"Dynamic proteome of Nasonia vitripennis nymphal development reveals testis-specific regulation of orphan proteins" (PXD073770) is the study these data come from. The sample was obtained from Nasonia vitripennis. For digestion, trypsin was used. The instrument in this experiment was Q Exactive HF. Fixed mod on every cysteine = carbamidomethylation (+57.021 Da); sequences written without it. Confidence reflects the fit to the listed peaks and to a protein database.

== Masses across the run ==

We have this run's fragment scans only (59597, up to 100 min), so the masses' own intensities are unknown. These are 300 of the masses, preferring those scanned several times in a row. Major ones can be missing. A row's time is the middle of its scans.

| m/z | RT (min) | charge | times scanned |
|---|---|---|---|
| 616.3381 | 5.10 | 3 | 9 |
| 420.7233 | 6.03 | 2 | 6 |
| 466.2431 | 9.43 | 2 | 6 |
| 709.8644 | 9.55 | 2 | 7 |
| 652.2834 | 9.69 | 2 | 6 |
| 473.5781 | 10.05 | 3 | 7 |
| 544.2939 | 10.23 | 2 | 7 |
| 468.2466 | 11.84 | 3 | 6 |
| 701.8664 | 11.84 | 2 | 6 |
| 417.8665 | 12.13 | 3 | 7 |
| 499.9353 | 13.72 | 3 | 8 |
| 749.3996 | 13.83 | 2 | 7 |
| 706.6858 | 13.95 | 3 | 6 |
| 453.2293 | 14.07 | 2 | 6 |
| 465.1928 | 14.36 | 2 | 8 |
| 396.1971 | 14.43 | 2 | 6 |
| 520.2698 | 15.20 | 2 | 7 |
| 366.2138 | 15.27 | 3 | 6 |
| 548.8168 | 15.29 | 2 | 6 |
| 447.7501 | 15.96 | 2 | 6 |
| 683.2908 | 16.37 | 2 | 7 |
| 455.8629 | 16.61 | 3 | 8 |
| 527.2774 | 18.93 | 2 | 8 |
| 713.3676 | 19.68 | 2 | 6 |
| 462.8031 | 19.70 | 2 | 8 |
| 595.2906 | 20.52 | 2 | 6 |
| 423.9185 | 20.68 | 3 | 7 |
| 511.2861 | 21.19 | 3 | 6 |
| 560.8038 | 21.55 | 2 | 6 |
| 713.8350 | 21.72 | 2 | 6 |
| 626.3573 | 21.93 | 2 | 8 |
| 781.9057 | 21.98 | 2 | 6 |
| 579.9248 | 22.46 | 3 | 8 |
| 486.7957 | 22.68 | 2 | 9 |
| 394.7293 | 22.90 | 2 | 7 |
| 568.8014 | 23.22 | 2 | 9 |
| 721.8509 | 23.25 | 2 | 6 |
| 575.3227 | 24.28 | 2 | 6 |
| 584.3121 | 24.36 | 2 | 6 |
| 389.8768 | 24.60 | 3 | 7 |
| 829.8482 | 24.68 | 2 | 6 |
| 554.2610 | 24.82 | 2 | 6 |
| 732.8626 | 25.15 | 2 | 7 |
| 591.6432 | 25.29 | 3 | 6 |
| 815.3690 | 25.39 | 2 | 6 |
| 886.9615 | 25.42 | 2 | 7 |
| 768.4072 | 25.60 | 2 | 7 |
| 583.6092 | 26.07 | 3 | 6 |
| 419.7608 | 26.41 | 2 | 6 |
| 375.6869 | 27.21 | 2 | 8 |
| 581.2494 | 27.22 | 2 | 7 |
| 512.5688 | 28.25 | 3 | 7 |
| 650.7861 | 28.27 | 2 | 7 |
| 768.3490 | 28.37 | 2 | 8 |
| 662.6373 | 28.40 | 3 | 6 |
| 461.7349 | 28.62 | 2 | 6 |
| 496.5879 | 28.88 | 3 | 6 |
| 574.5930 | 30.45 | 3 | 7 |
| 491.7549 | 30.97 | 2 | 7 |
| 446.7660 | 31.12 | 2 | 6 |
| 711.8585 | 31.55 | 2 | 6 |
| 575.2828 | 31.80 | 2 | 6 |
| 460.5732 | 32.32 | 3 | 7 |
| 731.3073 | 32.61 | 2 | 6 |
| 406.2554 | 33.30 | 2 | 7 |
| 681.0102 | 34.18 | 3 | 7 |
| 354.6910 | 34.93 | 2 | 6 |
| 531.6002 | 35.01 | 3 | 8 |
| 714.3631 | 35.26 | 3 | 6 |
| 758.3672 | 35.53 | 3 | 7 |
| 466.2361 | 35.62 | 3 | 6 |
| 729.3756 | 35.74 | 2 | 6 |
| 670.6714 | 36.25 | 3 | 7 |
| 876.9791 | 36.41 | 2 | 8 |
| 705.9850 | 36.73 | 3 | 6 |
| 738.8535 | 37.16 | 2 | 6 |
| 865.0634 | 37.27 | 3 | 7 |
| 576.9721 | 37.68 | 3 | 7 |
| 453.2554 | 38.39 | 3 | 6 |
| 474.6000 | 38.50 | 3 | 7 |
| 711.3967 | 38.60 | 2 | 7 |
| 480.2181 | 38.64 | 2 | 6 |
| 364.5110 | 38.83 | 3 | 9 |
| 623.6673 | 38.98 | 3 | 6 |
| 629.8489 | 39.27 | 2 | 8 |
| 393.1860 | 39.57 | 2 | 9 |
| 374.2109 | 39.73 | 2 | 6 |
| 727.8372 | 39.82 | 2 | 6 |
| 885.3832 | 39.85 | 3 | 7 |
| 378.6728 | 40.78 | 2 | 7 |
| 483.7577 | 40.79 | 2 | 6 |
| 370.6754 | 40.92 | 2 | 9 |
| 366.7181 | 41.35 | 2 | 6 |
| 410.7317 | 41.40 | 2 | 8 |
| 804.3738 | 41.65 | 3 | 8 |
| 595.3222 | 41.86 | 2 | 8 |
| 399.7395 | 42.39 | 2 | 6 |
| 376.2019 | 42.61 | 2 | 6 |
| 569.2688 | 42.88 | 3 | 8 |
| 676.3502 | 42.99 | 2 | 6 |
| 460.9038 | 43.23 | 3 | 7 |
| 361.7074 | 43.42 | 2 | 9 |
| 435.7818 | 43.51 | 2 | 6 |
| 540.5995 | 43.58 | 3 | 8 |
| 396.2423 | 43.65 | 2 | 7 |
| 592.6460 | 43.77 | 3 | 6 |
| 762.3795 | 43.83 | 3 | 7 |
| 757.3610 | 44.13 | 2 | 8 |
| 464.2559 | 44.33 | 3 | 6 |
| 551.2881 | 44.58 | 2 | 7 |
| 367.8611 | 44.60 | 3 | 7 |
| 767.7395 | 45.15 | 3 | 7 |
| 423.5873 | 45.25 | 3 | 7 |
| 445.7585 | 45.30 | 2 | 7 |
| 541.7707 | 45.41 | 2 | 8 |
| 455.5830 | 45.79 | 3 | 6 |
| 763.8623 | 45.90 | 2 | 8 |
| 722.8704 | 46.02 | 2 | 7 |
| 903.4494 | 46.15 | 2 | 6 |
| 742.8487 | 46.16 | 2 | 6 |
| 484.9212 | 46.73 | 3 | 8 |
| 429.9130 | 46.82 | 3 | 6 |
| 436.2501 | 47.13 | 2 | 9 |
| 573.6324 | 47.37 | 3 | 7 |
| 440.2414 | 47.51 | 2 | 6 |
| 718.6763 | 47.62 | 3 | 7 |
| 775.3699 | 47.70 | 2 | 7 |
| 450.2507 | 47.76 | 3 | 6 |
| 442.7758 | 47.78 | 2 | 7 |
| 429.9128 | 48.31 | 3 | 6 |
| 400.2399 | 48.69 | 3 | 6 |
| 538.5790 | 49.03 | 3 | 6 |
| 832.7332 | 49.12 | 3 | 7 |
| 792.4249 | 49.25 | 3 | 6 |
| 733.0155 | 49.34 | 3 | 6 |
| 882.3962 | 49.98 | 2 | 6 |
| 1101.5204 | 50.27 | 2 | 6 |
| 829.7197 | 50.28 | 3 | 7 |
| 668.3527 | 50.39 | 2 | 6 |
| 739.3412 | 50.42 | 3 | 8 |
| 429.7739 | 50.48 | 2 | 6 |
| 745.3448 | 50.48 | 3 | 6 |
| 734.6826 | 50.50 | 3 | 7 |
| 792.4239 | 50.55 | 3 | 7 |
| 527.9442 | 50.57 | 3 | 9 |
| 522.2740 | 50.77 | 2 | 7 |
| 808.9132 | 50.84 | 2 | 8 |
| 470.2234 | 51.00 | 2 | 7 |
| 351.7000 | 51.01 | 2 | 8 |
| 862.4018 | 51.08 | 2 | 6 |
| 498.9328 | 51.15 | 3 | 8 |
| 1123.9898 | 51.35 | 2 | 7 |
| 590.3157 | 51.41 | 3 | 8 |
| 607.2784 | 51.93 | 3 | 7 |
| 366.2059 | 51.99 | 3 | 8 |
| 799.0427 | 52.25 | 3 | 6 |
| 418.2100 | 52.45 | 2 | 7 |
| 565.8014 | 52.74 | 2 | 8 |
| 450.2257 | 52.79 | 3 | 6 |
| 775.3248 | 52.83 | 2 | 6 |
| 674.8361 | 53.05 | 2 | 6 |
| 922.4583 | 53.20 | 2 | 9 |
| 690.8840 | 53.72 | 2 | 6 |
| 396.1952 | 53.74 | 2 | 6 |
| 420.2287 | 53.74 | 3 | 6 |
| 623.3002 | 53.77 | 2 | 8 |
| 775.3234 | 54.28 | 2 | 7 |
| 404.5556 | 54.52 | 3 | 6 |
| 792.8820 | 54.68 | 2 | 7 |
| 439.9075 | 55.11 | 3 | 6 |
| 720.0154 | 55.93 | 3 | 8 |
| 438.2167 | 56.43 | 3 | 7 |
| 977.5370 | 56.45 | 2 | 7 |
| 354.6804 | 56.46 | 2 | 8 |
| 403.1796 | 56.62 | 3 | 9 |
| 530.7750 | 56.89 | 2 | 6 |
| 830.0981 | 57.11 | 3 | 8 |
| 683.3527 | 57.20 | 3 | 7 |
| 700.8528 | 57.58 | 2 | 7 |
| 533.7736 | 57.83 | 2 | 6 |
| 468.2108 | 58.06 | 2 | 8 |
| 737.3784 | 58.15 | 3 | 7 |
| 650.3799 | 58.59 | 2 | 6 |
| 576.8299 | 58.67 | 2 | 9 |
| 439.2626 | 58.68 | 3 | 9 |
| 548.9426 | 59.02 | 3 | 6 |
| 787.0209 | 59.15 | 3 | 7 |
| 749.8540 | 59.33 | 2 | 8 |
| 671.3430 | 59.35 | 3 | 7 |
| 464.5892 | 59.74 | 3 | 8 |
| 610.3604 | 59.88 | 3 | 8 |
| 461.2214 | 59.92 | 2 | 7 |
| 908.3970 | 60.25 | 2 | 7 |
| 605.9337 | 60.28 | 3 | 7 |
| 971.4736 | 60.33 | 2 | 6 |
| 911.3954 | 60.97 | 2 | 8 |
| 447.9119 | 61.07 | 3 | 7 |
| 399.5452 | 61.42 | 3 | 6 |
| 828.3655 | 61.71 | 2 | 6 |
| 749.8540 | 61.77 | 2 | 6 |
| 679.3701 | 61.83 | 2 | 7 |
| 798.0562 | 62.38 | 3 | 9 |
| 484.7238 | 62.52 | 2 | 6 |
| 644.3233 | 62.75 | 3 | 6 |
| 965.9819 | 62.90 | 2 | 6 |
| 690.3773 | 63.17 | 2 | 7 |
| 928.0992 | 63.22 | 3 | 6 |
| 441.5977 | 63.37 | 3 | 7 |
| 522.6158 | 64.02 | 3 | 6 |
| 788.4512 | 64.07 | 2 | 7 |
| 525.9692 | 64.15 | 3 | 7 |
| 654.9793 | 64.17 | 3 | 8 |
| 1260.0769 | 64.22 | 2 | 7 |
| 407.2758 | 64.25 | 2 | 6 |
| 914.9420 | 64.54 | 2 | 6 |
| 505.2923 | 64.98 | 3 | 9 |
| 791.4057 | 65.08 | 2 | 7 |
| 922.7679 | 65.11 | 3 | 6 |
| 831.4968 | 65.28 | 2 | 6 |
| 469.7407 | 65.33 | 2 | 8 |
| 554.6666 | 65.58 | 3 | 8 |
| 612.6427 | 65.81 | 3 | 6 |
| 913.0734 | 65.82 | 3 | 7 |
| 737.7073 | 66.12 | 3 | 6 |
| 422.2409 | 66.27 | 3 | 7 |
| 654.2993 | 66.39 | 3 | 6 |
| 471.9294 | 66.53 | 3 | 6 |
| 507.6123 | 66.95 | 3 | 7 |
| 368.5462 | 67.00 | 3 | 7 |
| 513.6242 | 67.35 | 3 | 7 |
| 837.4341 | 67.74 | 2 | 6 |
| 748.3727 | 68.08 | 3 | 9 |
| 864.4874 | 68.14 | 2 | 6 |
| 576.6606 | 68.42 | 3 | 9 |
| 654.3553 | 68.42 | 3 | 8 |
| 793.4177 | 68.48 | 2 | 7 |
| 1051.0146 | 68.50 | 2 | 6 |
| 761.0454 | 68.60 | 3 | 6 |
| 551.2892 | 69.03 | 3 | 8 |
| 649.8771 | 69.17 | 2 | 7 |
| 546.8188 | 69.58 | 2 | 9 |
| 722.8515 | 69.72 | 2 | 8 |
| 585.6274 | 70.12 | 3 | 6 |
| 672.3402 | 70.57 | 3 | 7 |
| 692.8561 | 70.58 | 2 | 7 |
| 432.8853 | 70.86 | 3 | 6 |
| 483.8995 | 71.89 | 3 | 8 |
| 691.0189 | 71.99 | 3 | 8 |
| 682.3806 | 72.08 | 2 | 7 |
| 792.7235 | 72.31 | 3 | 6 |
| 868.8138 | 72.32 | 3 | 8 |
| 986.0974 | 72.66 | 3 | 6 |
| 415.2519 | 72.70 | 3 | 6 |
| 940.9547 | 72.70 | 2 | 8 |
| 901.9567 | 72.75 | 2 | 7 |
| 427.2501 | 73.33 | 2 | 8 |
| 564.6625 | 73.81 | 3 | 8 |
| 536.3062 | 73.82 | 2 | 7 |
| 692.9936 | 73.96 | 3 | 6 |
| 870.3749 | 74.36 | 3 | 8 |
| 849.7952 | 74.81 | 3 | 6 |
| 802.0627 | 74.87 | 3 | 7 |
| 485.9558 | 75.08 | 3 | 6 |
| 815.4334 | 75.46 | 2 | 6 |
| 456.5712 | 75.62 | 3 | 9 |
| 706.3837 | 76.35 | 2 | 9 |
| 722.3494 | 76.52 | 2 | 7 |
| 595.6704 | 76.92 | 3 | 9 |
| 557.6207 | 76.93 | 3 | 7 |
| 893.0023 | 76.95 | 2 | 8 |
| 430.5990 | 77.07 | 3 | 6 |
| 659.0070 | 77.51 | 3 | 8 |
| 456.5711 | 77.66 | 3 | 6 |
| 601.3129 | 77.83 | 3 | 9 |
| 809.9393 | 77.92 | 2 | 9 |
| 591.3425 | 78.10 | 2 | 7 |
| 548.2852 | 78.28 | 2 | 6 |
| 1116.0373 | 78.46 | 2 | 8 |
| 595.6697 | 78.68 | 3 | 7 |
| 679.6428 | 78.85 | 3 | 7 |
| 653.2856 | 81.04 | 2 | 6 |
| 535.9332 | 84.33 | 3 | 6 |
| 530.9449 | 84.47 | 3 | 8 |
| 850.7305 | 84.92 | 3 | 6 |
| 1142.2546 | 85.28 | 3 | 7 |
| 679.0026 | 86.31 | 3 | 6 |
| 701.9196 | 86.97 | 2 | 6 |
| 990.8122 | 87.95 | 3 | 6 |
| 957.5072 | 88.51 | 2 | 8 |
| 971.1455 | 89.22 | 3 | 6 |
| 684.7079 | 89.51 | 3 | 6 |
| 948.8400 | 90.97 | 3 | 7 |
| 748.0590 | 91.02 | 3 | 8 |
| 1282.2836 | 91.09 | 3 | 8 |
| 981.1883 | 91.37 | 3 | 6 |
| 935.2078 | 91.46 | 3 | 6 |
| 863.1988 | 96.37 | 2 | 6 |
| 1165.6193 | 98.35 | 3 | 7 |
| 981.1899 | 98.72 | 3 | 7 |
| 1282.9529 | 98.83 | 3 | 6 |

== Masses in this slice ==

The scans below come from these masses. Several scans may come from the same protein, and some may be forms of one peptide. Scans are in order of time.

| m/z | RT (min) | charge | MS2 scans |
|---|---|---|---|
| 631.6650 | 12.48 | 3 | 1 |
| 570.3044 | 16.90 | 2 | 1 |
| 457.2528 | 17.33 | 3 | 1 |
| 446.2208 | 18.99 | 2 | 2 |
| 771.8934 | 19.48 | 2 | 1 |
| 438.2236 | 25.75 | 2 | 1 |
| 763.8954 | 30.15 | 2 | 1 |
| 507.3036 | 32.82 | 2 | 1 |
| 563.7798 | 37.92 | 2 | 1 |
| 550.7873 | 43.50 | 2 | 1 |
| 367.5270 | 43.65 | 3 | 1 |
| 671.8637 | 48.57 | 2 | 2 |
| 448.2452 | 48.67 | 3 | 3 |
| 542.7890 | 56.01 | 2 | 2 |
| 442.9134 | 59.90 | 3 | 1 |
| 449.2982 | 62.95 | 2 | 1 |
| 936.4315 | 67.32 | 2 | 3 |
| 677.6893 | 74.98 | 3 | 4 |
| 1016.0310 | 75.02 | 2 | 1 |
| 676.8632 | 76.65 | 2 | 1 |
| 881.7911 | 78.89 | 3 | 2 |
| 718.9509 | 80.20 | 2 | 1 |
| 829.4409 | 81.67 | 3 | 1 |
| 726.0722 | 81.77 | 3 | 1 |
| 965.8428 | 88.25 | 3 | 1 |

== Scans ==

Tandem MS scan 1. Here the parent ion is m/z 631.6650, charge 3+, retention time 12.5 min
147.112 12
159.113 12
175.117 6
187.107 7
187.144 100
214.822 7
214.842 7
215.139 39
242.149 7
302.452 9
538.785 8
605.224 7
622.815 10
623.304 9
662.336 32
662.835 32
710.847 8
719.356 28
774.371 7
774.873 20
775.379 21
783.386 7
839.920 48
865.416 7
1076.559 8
Plausible peptides:
* TIIQNPNDAQKKEHEK (90%)
Labelled peaks:
147.112	y1
662.336	y11 2+
719.356	y12 2+
783.386	y13 2+
215.139	b2
710.847	y12-NH3 2+
774.873	y13-NH3 2+
187.144	a2
242.149	internal-IQ
662.835	y11 2+ 13C
775.379	y13-NH3 2+ 13C

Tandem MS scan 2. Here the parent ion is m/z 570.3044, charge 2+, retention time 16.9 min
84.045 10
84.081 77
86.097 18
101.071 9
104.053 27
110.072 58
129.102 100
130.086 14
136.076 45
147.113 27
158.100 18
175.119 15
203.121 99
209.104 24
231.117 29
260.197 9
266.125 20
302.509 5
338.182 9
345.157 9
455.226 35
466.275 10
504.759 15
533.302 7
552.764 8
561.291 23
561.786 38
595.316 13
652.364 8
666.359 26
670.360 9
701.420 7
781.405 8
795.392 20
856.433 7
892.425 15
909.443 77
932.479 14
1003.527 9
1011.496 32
Plausible peptides:
* KTEETYQLK (90%)
Labelled peaks:
147.113	y1
260.197	y2
652.364	y5
781.405	y6
1011.496	y8
129.102	y1-H2O
130.086	y1-NH3
533.302	y4-H2O
561.291	parent-H2O 2+
561.786	parent-NH3 2+
84.045	Imm-E-H2O
84.081	Imm-K-NH3
86.097	Imm-L/I
101.071	Imm-Q
136.076	Imm-Y
Probably mixed in: MVNEAEKYR, charge 2, m/z 570.28; its peaks: y1 175.119, b2 231.117, y2 338.182, b3 345.157, y3 466.275, y4 595.316, y5 666.359, y6 795.392, y7 909.443

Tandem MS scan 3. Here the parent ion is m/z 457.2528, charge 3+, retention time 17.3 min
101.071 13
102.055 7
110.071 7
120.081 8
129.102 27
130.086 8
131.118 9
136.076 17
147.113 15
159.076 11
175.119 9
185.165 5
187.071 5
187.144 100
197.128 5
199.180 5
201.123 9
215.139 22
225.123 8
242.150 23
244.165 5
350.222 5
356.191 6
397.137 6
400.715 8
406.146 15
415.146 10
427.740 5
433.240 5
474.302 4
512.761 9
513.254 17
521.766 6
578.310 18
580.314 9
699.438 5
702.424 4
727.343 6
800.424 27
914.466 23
Against scan 1, this peptide measures about 523.24 Da lighter. Recurring here: that scan's b2 and y1. Shifted by that mass, divided by the ion's charge: scan 1's y11 2+ to 400.715 (y7 2+ here), y13 2+ to 521.766 (y9 2+ here).
Plausible peptides:
* TIIQNPNDAQKK (99%)
Labelled peaks:
147.113	y1
474.302	y4
800.424	y7
400.715	y7 2+
914.466	y8
521.766	y9 2+
578.310	y10 2+
215.139	b2
129.102	y1-H2O
130.086	y1-NH3
512.761	y9-H2O 2+
513.254	y9-NH3 2+
197.128	b2-H2O
187.144	a2
159.076	internal-DA-CO
187.071	internal-DA
242.150	internal-IQ
356.191	internal-IQN
101.071	Imm-Q

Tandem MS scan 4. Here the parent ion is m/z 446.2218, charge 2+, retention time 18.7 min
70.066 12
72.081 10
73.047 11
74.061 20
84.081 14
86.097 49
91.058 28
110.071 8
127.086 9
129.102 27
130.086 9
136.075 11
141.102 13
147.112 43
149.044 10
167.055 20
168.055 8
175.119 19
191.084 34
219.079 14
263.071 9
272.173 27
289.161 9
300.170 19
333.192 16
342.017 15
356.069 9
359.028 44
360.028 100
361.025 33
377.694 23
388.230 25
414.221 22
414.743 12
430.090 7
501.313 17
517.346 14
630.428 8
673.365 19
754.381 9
Plausible peptides:
* M[+15.9949]AGDIVNR (99%)
Labelled peaks:
175.119	y1
289.161	y2
388.230	y3
501.313	y4
673.365	y6
219.079	b2
191.084	a2
414.221	parent-CH4SO 2+
72.081	Imm-V
86.097	Imm-L/I

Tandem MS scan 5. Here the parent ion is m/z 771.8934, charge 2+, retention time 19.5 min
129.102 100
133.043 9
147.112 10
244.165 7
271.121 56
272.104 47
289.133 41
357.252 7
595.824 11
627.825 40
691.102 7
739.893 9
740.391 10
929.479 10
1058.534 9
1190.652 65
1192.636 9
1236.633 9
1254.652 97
Plausible peptides:
* CKPVEGM[+15.9949]LSHQLK (90%)
Labelled peaks:
147.112	y1
929.479	y8
1058.534	y9
1254.652	y11
627.825	y11 2+
289.133	b2
129.102	y1-H2O
1190.652	y11-CH4SO
1236.633	y11-H2O
271.121	b2-H2O
272.104	b2-NH3
133.043	a1
739.893	parent-CH4SO 2+
740.391	parent-CH4SO 2+ 13C

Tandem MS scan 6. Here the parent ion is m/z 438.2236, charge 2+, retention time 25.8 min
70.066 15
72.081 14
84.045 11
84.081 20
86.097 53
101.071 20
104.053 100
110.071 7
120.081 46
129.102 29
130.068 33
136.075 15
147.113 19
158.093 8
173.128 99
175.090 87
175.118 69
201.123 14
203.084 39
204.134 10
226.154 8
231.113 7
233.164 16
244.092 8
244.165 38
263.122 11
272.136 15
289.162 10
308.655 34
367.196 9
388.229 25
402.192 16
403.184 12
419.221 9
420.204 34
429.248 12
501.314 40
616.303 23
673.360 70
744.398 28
Against scan 4, the neutral mass is about 16.00 Da lighter. Recurring here: that scan's y1, y2, y3, y4 and y6. Shifted by that mass: scan 4's b2 to 203.084.
Plausible peptides:
* MAGDIVNR (99%)
Labelled peaks:
175.118	y1
289.162	y2
388.229	y3
501.314	y4
673.360	y6
744.398	y7
203.084	b2
158.093	y1-NH3
272.136	y2-NH3
175.090	a2
244.092	internal-AGD
72.081	Imm-V
86.097	Imm-L/I
104.053	Imm-M

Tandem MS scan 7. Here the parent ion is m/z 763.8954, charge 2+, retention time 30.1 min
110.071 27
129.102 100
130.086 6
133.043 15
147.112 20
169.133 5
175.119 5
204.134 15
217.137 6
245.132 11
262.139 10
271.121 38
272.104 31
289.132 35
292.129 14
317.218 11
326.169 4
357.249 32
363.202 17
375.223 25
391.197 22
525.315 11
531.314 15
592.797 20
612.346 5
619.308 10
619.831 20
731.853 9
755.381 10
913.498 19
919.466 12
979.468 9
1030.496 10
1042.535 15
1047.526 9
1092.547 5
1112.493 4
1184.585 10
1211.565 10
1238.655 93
Against scan 5, the neutral mass is about 16.00 Da lighter. Recurring here: that scan's b2 and y1. Shifted by that mass, divided by the ion's charge: that scan's y8 to 913.498, y9 to 1042.535, y11 to 1238.655, y11 2+ to 619.831.
Plausible peptides:
* CKPVEGMLSHQLK (99%)
Labelled peaks:
147.112	y1
525.315	y4
612.346	y5
913.498	y8
1042.535	y9
1238.655	y11
619.831	y11 2+
289.132	b2
129.102	y1-H2O
130.086	y1-NH3
271.121	b2-H2O
272.104	b2-NH3
133.043	a1
755.381	parent-NH3 2+
326.169	internal-PVE
110.071	Imm-H
Probably mixed in: MLVHQSQAGCVIGK, charge 2, m/z 764.40; its peaks: y2 204.134, b2 245.132, y3 317.218, y9 919.466, y10 1047.526, b10 1112.493, y11 1184.585, b11 1211.565

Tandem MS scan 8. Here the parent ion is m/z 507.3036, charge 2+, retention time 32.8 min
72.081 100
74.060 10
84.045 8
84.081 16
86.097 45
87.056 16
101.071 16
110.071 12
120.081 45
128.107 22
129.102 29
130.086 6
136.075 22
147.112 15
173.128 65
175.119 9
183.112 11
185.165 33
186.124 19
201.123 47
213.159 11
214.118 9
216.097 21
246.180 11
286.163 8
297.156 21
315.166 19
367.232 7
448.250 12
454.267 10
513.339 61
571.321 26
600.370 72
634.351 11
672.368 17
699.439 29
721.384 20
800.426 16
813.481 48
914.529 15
Plausible peptides:
* VTNVSPGLVK (99%)
Labelled peaks:
147.112	y1
246.180	y2
513.339	y5
600.370	y6
699.439	y7
813.481	y8
914.529	y9
201.123	b2
315.166	b3
129.102	y1-H2O
130.086	y1-NH3
183.112	b2-H2O
297.156	b3-H2O
173.128	a2
185.165	internal-LV-CO
186.124	internal-NV-CO
213.159	internal-LV
214.118	internal-NV
216.097	internal-TN
367.232	internal-PGLV
72.081	Imm-V
74.060	Imm-T
84.081	Imm-K-NH3
86.097	Imm-L/I
87.056	Imm-N

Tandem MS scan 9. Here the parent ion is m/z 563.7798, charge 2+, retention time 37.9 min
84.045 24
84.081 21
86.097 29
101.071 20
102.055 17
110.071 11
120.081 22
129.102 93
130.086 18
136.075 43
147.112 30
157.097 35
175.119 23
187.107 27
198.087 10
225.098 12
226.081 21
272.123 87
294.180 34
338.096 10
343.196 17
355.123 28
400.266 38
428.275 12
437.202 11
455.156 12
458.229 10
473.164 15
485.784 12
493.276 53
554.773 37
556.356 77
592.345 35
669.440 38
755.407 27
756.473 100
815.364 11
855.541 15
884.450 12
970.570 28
Plausible peptides:
* QNEYVAQFK (99%)
Labelled peaks:
147.112	y1
294.180	y2
493.276	y4
592.345	y5
755.407	y6
884.450	y7
129.102	y1-H2O
130.086	y1-NH3
225.098	b2-H2O
226.081	b2-NH3
355.123	b3-NH3
815.364	b7-H2O
101.071	a1
554.773	parent-H2O 2+
84.045	Imm-E-H2O
84.081	Imm-K-NH3
102.055	Imm-E
120.081	Imm-F
136.075	Imm-Y
Probably mixed in: GVDVSLGVPKR, charge 2, m/z 563.83; its peaks: b2 157.097, y1 175.119, b3 272.123, y3 400.266, y5 556.356, y6 669.440, y7 756.473, y8 855.541, y9 970.570

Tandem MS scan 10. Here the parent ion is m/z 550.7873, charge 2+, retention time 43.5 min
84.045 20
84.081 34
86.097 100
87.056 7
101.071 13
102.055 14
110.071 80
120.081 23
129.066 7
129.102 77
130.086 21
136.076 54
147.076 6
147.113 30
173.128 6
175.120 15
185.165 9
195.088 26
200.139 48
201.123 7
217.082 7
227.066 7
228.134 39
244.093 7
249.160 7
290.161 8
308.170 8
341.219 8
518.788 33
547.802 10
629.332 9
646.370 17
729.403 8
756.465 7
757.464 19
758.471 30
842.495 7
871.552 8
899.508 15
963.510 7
Plausible peptides:
* HGLM[+15.9949]PFNLR (99%)
Labelled peaks:
175.120	y1
646.370	y5
963.510	y8
195.088	b2
308.170	b3
729.403	y6-CH4SO
842.495	y7-CH4SO
899.508	y8-CH4SO
290.161	b3-H2O
518.788	parent-CH4SO 2+
86.097	Imm-L/I
87.056	Imm-N
110.071	Imm-H
120.081	Imm-F

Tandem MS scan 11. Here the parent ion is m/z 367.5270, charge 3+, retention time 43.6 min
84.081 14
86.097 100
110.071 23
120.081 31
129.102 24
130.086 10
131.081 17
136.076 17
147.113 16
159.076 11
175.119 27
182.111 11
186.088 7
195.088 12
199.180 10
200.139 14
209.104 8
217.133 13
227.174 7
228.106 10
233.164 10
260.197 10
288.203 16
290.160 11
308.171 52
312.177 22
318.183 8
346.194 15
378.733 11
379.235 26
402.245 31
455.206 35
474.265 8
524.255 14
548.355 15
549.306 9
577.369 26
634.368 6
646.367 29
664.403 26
Same neutral mass as scan 10, in a different charge state and at about the same time. Recurring here: that scan's b2, b3, y1 and y5.
Plausible peptides:
* HGLM[+15.9949]PFNLR (99%)
Labelled peaks:
175.119	y1
288.203	y2
402.245	y3
646.367	y5
195.088	b2
308.171	b3
455.206	b4
228.106	b4 2+
290.160	b3-H2O
346.194	parent-CH4SO 3+
86.097	Imm-L/I
110.071	Imm-H
120.081	Imm-F

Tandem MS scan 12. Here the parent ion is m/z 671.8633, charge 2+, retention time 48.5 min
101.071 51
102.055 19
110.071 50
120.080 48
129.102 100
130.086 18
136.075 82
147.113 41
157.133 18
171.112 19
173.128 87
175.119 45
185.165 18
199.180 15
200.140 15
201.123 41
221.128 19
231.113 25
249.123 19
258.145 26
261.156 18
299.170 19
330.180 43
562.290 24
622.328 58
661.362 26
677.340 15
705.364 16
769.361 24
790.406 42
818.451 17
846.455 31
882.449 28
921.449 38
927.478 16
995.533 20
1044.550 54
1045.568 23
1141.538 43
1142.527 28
Plausible peptides:
* FTVLLM[+15.9949]PSGPHK (99%)
Labelled peaks:
147.113	y1
622.328	y6
769.361	y7
882.449	y8
995.533	y9
249.123	b2
818.451	b7
129.102	y1-H2O
130.086	y1-NH3
705.364	y7-CH4SO
231.113	b2-H2O
330.180	b3-H2O
221.128	a2
110.071	Imm-H
120.080	Imm-F
Probably mixed in: SIGYMEVSSVNR, charge 2, m/z 671.33; its peaks: y1 175.119, b2 201.123, b3 258.145, y5 562.290, y6 661.362, y7 790.406, y8 921.449

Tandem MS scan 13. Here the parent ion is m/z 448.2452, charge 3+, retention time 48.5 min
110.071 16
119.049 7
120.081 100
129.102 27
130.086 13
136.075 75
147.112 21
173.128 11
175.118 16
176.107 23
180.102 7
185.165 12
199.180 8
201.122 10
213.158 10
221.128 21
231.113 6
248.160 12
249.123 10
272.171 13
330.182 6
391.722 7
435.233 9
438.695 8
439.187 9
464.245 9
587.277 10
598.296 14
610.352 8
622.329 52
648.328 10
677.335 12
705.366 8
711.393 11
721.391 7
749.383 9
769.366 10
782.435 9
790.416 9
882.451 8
The same neutral mass as scan 12, at another charge and at about the same time. Recurring here: that scan's b2, y1, y6, y7 and y8.
Plausible peptides:
* FTVLLM[+15.9949]PSGPHK (90%)
Labelled peaks:
147.112	y1
622.329	y6
769.366	y7
882.451	y8
249.123	b2
721.391	b6
129.102	y1-H2O
130.086	y1-NH3
705.366	y7-CH4SO
231.113	b2-H2O
330.182	b3-H2O
221.128	a2
173.128	internal-TV-CO
185.165	internal-VL-CO
201.122	internal-TV
213.158	internal-VL
110.071	Imm-H
120.081	Imm-F

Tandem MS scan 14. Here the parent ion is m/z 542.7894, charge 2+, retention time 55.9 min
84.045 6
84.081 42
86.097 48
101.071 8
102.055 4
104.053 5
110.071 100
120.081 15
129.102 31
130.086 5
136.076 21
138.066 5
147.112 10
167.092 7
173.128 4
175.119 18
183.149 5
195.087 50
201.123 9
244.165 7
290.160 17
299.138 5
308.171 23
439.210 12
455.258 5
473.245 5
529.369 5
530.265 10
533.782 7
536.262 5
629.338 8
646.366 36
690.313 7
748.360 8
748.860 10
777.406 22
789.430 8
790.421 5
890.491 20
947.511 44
Relative to scan 11, this peptide measures about 15.99 Da lighter. Recurring here: that scan's b2, b3, y1 and y5. Moved by the same mass: that scan's b4 to 439.210.
Plausible peptides:
* HGLMPFNLR (99%)
Labelled peaks:
175.119	y1
646.366	y5
777.406	y6
890.491	y7
947.511	y8
195.087	b2
308.171	b3
439.210	b4
536.262	b5
629.338	y5-NH3
290.160	b3-H2O
167.092	a2
533.782	parent-H2O 2+
86.097	Imm-L/I
104.053	Imm-M
110.071	Imm-H
120.081	Imm-F

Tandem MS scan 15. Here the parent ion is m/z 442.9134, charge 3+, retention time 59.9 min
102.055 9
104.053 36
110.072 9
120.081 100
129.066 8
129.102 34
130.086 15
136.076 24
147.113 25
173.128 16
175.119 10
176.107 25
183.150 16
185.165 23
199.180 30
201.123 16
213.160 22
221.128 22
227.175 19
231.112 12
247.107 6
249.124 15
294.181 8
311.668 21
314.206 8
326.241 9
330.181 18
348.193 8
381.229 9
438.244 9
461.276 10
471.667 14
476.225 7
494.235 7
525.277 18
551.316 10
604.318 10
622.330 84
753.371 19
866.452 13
Against scan 12, the neutral mass is about 15.99 Da lighter. Recurring here: scan 12's b2, y1 and y6. Shifted by that mass: scan 12's y7 to 753.371, y8 to 866.452.
Plausible peptides:
* FTVLLMPSGPHK (99%)
Labelled peaks:
147.113	y1
381.229	y3
438.244	y4
525.277	y5
622.330	y6
311.668	y6 2+
753.371	y7
866.452	y8
249.124	b2
348.193	b3
461.276	b4
129.102	y1-H2O
130.086	y1-NH3
604.318	y6-H2O
231.112	b2-H2O
330.181	b3-H2O
221.128	a2
173.128	internal-TV-CO
185.165	internal-VL-CO
199.180	internal-LL-CO
201.123	internal-TV
213.160	internal-VL
227.175	internal-LL
314.206	internal-TVL
326.241	internal-VLL
476.225	internal-PSGPH
104.053	Imm-M
110.072	Imm-H
120.081	Imm-F

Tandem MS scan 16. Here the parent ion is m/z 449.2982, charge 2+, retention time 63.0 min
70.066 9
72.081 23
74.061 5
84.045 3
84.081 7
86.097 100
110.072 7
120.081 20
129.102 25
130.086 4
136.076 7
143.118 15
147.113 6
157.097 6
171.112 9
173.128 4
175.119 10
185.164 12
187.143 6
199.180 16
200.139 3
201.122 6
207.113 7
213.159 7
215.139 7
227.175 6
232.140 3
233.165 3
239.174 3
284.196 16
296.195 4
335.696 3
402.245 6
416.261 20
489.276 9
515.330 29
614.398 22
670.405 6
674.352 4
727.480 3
Plausible peptides:
* GLIVVGLAR (99%)
Labelled peaks:
175.119	y1
416.261	y4
515.330	y5
614.398	y6
727.480	y7
171.112	b2
284.196	b3
143.118	a2
129.102	internal-VG-CO
157.097	internal-VG
185.164	internal-IV-CO
199.180	internal-LI-CO
213.159	internal-IV
227.175	internal-LI
72.081	Imm-V
86.097	Imm-L/I

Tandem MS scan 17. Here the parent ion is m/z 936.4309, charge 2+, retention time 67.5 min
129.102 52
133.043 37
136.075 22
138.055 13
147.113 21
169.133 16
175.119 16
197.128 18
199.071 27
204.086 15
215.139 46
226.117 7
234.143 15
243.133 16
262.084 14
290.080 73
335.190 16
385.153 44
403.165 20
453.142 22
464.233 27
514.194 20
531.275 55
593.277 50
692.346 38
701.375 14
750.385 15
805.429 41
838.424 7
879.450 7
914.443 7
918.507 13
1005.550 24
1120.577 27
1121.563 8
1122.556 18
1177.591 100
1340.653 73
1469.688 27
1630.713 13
Plausible peptides:
* EICEYGDSLLVEETSK (99%)
Labelled peaks:
147.113	y1
234.143	y2
335.190	y3
464.233	y4
593.277	y5
692.346	y6
805.429	y7
918.507	y8
1005.550	y9
1120.577	y10
1177.591	y11
1340.653	y12
1469.688	y13
243.133	b2
403.165	b3
129.102	y1-H2O
385.153	b3-H2O
514.194	b4-H2O
215.139	a2
262.084	internal-CE-CO
290.080	internal-CE
453.142	internal-CEY
133.043	Imm-C(cam)
136.075	Imm-Y

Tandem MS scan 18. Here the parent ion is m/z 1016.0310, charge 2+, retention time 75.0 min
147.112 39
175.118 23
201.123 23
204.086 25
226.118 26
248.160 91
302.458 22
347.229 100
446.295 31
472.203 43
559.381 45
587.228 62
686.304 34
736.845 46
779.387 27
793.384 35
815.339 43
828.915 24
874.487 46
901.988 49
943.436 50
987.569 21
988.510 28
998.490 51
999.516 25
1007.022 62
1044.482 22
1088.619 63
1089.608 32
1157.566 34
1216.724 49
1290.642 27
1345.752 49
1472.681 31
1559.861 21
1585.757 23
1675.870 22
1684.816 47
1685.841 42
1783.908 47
Plausible peptides:
* [+42.0106]-ADKDDVEKTIAEDLVVTK (99%)
Labelled peaks:
147.112	y1
248.160	y2
347.229	y3
446.295	y4
559.381	y5
874.487	y8
987.569	y9
1088.619	y10
1216.724	y11
1345.752	y12
1559.861	y14
901.988	y16 2+
472.203	b4
587.228	b5
686.304	b6
815.339	b7
943.436	b8
1044.482	b9
1157.566	b10
1472.681	b13
736.845	b13 2+
1585.757	b14
793.384	b14 2+
1684.816	b15
1783.908	b16
1007.022	parent-H2O 2+
201.123	internal-VT

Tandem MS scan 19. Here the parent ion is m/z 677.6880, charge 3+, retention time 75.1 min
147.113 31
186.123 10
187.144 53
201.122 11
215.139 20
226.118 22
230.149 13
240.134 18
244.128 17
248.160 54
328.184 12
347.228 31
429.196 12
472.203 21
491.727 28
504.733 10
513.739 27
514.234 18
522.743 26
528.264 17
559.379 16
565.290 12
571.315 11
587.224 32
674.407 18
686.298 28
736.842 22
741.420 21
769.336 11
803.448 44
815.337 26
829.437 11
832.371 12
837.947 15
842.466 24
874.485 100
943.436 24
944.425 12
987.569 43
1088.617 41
The same neutral mass as scan 18, in a different charge state and at about the same time. Shared peaks include scan 18's b13 2+, y1, y2, y3, y5, y8, y9 and y10.
Plausible peptides:
* [+42.0106]-ADKDDVEKTIAEDLVVTK (99%)
Labelled peaks:
147.113	y1
248.160	y2
347.228	y3
559.379	y5
674.407	y6
803.448	y7
874.485	y8
987.569	y9
1088.617	y10
837.947	y15 2+
472.203	b4
587.224	b5
686.298	b6
815.337	b7
943.436	b8
522.743	b9 2+
736.842	b13 2+
230.149	y2-H2O
215.139	y4-NH3 2+
513.739	b9-H2O 2+
514.234	b9-NH3 2+
201.122	internal-VT
244.128	internal-DK
328.184	internal-DLV
429.196	internal-IAED

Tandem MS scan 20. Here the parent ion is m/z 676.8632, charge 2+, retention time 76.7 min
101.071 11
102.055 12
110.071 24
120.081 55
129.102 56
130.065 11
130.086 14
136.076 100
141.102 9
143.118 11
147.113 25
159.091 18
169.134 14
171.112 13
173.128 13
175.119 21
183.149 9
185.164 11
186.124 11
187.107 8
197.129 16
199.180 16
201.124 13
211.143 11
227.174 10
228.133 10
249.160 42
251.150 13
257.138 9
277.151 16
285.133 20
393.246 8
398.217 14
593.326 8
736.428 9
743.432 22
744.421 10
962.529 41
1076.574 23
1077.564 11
Plausible peptides:
* YINPEALLYTR (99%)
Labelled peaks:
175.119	y1
736.428	y6
962.529	y8
1076.574	y9
277.151	b2
1077.564	b9
249.160	a2
102.055	Imm-E
136.076	Imm-Y

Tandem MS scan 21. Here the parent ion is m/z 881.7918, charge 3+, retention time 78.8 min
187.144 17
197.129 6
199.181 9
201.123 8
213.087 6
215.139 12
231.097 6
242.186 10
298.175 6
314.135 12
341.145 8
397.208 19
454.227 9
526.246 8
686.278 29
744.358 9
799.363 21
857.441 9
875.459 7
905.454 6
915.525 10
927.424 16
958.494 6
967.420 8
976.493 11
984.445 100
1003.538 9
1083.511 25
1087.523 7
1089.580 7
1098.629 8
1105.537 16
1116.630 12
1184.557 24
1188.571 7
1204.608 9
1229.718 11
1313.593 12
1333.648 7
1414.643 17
Plausible peptides:
* LLKPGIETYTITETVGQICESYK (99%)
Labelled peaks:
397.208	y3
526.246	y4
686.278	y5
799.363	y6
927.424	y7
984.445	y8
1083.511	y9
1184.557	y10
1313.593	y11
1414.643	y12
1116.630	b10
1229.718	b11
967.420	y8-NH3
1087.523	y19-H2O 2+
1098.629	b10-H2O
199.181	a2
187.144	internal-TI-CO
197.129	internal-TI-H2O
201.123	internal-TV
213.087	internal-ET-H2O
215.139	internal-TI
231.097	internal-ET
242.186	internal-LK

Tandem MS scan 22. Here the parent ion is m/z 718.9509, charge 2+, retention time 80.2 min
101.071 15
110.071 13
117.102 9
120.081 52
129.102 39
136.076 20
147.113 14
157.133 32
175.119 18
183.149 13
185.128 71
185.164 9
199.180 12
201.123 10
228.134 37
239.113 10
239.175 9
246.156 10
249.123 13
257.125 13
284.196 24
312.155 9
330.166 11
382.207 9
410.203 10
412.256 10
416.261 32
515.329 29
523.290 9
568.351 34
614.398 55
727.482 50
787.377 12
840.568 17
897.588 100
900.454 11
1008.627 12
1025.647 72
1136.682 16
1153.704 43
Against scan 16, the neutral mass is about 539.31 Da heavier. Recurring here: scan 16's y1, y4, y5, y6 and y7.
Plausible peptides:
* ALVQQGLIVVGLAR (99%)
Labelled peaks:
175.119	y1
246.156	y2
416.261	y4
515.329	y5
614.398	y6
727.482	y7
840.568	y8
897.588	y9
1025.647	y10
1153.704	y11
185.128	b2
284.196	b3
412.256	b4
1008.627	y10-NH3
1136.682	y11-NH3
523.290	b5-NH3
157.133	a2
228.134	internal-VQ
257.125	internal-QQ
101.071	Imm-Q

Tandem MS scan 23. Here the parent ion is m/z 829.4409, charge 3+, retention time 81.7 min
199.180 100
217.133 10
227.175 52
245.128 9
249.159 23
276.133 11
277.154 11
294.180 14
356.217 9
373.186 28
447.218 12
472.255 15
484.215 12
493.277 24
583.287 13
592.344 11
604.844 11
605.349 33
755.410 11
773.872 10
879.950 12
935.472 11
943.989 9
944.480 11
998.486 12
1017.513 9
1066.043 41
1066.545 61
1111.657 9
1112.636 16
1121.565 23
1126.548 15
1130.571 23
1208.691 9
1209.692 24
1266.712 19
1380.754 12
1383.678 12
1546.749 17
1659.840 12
Relative to scan 9, this peptide measures about 1359.76 Da heavier. The peaks in common include that scan's y2, y4, y5 and y6.
Plausible peptides:
* LIEPFQVLYEKQNEYVAQFK (99%)
Labelled peaks:
294.180	y2
493.277	y4
592.344	y5
755.410	y6
998.486	y8
1126.548	y9
1383.678	y11
1546.749	y12
773.872	y12 2+
1659.840	y13
879.950	y14 2+
943.989	y15 2+
1017.513	y16 2+
1066.043	y17 2+
1130.571	y18 2+
227.175	b2
356.217	b3
277.154	y2-NH3
935.472	y15-NH3 2+
1121.565	y18-H2O 2+
199.180	a2
217.133	internal-PF-CO
245.128	internal-PF
276.133	internal-FQ
373.186	internal-PFQ
472.255	internal-PFQV
1066.545	y17 2+ 13C

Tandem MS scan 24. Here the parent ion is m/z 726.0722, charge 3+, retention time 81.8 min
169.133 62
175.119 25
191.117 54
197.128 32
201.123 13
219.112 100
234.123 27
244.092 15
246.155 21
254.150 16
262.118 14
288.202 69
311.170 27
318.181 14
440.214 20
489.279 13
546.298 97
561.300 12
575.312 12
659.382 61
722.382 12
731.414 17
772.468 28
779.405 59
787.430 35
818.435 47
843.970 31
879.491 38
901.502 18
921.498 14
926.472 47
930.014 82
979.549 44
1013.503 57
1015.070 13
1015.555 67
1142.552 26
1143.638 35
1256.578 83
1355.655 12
Plausible peptides:
* FAVTALSETLKNELIGSNIR (99%)
Labelled peaks:
175.119	y1
288.202	y2
489.279	y4
546.298	y5
659.382	y6
772.468	y7
901.502	y8
1015.555	y9
1143.638	y10
787.430	y14 2+
843.970	y15 2+
879.491	y16 2+
930.014	y17 2+
979.549	y18 2+
1015.070	y19 2+
219.112	b2
318.181	b3
921.498	y17-NH3 2+
191.117	a2
201.123	internal-VT
244.092	internal-NE

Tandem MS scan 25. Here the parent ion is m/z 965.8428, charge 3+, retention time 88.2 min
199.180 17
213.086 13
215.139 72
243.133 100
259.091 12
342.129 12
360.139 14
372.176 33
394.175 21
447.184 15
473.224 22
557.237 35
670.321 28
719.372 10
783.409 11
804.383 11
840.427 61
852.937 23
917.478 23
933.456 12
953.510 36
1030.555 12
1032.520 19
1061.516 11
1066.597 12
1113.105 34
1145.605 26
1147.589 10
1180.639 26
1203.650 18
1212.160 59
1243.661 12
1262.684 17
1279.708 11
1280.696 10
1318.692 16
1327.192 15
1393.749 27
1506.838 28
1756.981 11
Plausible peptides:
* IEETPTPELEHIINVNLLGLLYCSK (99%)
Labelled peaks:
394.175	y3
557.237	y4
670.321	y5
783.409	y6
840.427	y7
953.510	y8
1066.597	y9
1180.639	y10
1279.708	y11
1393.749	y12
1506.838	y13
1756.981	y15
1113.105	y19 2+
1212.160	y21 2+
1262.684	y22 2+
1327.192	y23 2+
243.133	b2
372.176	b3
473.224	b4
1203.650	y21-NH3 2+
1318.692	y23-NH3 2+
215.139	a2
259.091	internal-EE
342.129	internal-EET-H2O
360.139	internal-EET
719.372	internal-PELEHI

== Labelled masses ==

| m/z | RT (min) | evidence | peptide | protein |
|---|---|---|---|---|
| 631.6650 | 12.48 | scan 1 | TIIQNPNDAQKKEHEK | Peptidase M24 domain-containing protein (A0A7M7Q978) |
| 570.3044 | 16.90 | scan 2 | KTEETYQLK | Peptidase M24 domain-containing protein (A0A7M7Q978) |
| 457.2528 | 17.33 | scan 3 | TIIQNPNDAQKK | Peptidase M24 domain-containing protein (A0A7M7Q978) |
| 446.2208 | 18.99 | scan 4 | M[+15.9949]AGDIVNR | Peptidase M24 domain-containing protein (A0A7M7Q978) |
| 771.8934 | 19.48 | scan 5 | CKPVEGM[+15.9949]LSHQLK | Peptidase M24 domain-containing protein (A0A7M7Q978) |
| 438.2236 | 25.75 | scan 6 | MAGDIVNR | Peptidase M24 domain-containing protein (A0A7M7Q978) |
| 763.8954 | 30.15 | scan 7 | CKPVEGMLSHQLK | Peptidase M24 domain-containing protein (A0A7M7Q978) |
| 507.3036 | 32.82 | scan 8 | VTNVSPGLVK | Uncharacterized protein (A0A7M7GCZ7) |
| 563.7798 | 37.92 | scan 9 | QNEYVAQFK | Peptidase M24 domain-containing protein (A0A7M7Q978) |
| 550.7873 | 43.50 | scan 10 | HGLM[+15.9949]PFNLR | Peptidase M24 domain-containing protein (A0A7M7Q978) |
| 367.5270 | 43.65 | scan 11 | HGLM[+15.9949]PFNLR | Peptidase M24 domain-containing protein (A0A7M7Q978) |
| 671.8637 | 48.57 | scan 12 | FTVLLM[+15.9949]PSGPHK | Peptidase M24 domain-containing protein (A0A7M7Q978) |
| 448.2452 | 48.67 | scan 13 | FTVLLM[+15.9949]PSGPHK | Peptidase M24 domain-containing protein (A0A7M7Q978) |
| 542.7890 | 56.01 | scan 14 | HGLMPFNLR | Peptidase M24 domain-containing protein (A0A7M7Q978) |
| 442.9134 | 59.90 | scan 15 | FTVLLMPSGPHK | Peptidase M24 domain-containing protein (A0A7M7Q978) |
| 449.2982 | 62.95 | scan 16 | GLIVVGLAR | Uncharacterized protein (A0A7M7GCZ7) |
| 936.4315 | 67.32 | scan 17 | EICEYGDSLLVEETSK | Peptidase M24 domain-containing protein (A0A7M7Q978) |
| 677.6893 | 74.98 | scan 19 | [+42.0106]-ADKDDVEKTIAEDLVVTK | Peptidase M24 domain-containing protein (A0A7M7Q978) |
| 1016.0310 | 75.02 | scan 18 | [+42.0106]-ADKDDVEKTIAEDLVVTK | Peptidase M24 domain-containing protein (A0A7M7Q978) |
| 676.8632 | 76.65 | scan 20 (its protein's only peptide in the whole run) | YINPEALLYTR | Peptide-N(4)-(N-acetyl-beta-glucosaminyl)asparagine amidase (A0A7M7INS0) (rests on one peptide) |
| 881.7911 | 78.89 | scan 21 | LLKPGIETYTITETVGQICESYK | Peptidase M24 domain-containing protein (A0A7M7Q978) |
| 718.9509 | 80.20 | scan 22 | ALVQQGLIVVGLAR | Uncharacterized protein (A0A7M7GCZ7) |
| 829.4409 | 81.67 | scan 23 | LIEPFQVLYEKQNEYVAQFK | Peptidase M24 domain-containing protein (A0A7M7Q978) |
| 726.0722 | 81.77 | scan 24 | FAVTALSETLKNELIGSNIR | Uncharacterized protein (A0A7M7GCZ7) |
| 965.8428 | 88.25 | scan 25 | IEETPTPELEHIINVNLLGLLYCSK | Uncharacterized protein (A0A7M7GCZ7) |

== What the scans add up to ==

- Scans 1, 2, 3, 4, 5, 6, 7, 9, 10, 11, 12, 13, 14, 15, 17, 18, 19, 21 and 23: 12 peptides of Peptidase M24 domain-containing protein (A0A7M7Q978). These scans cover residues 2-19, 22-29, 46-61, 155-190, 199-214, 248-256, 271-279 and 299-330 of its 384 residues.
- Scans 8, 16, 22, 24 and 25: 5 peptides of Uncharacterized protein (A0A7M7GCZ7). These scans cover residues 290-303, 363-387 and 429-458 of its 513 residues.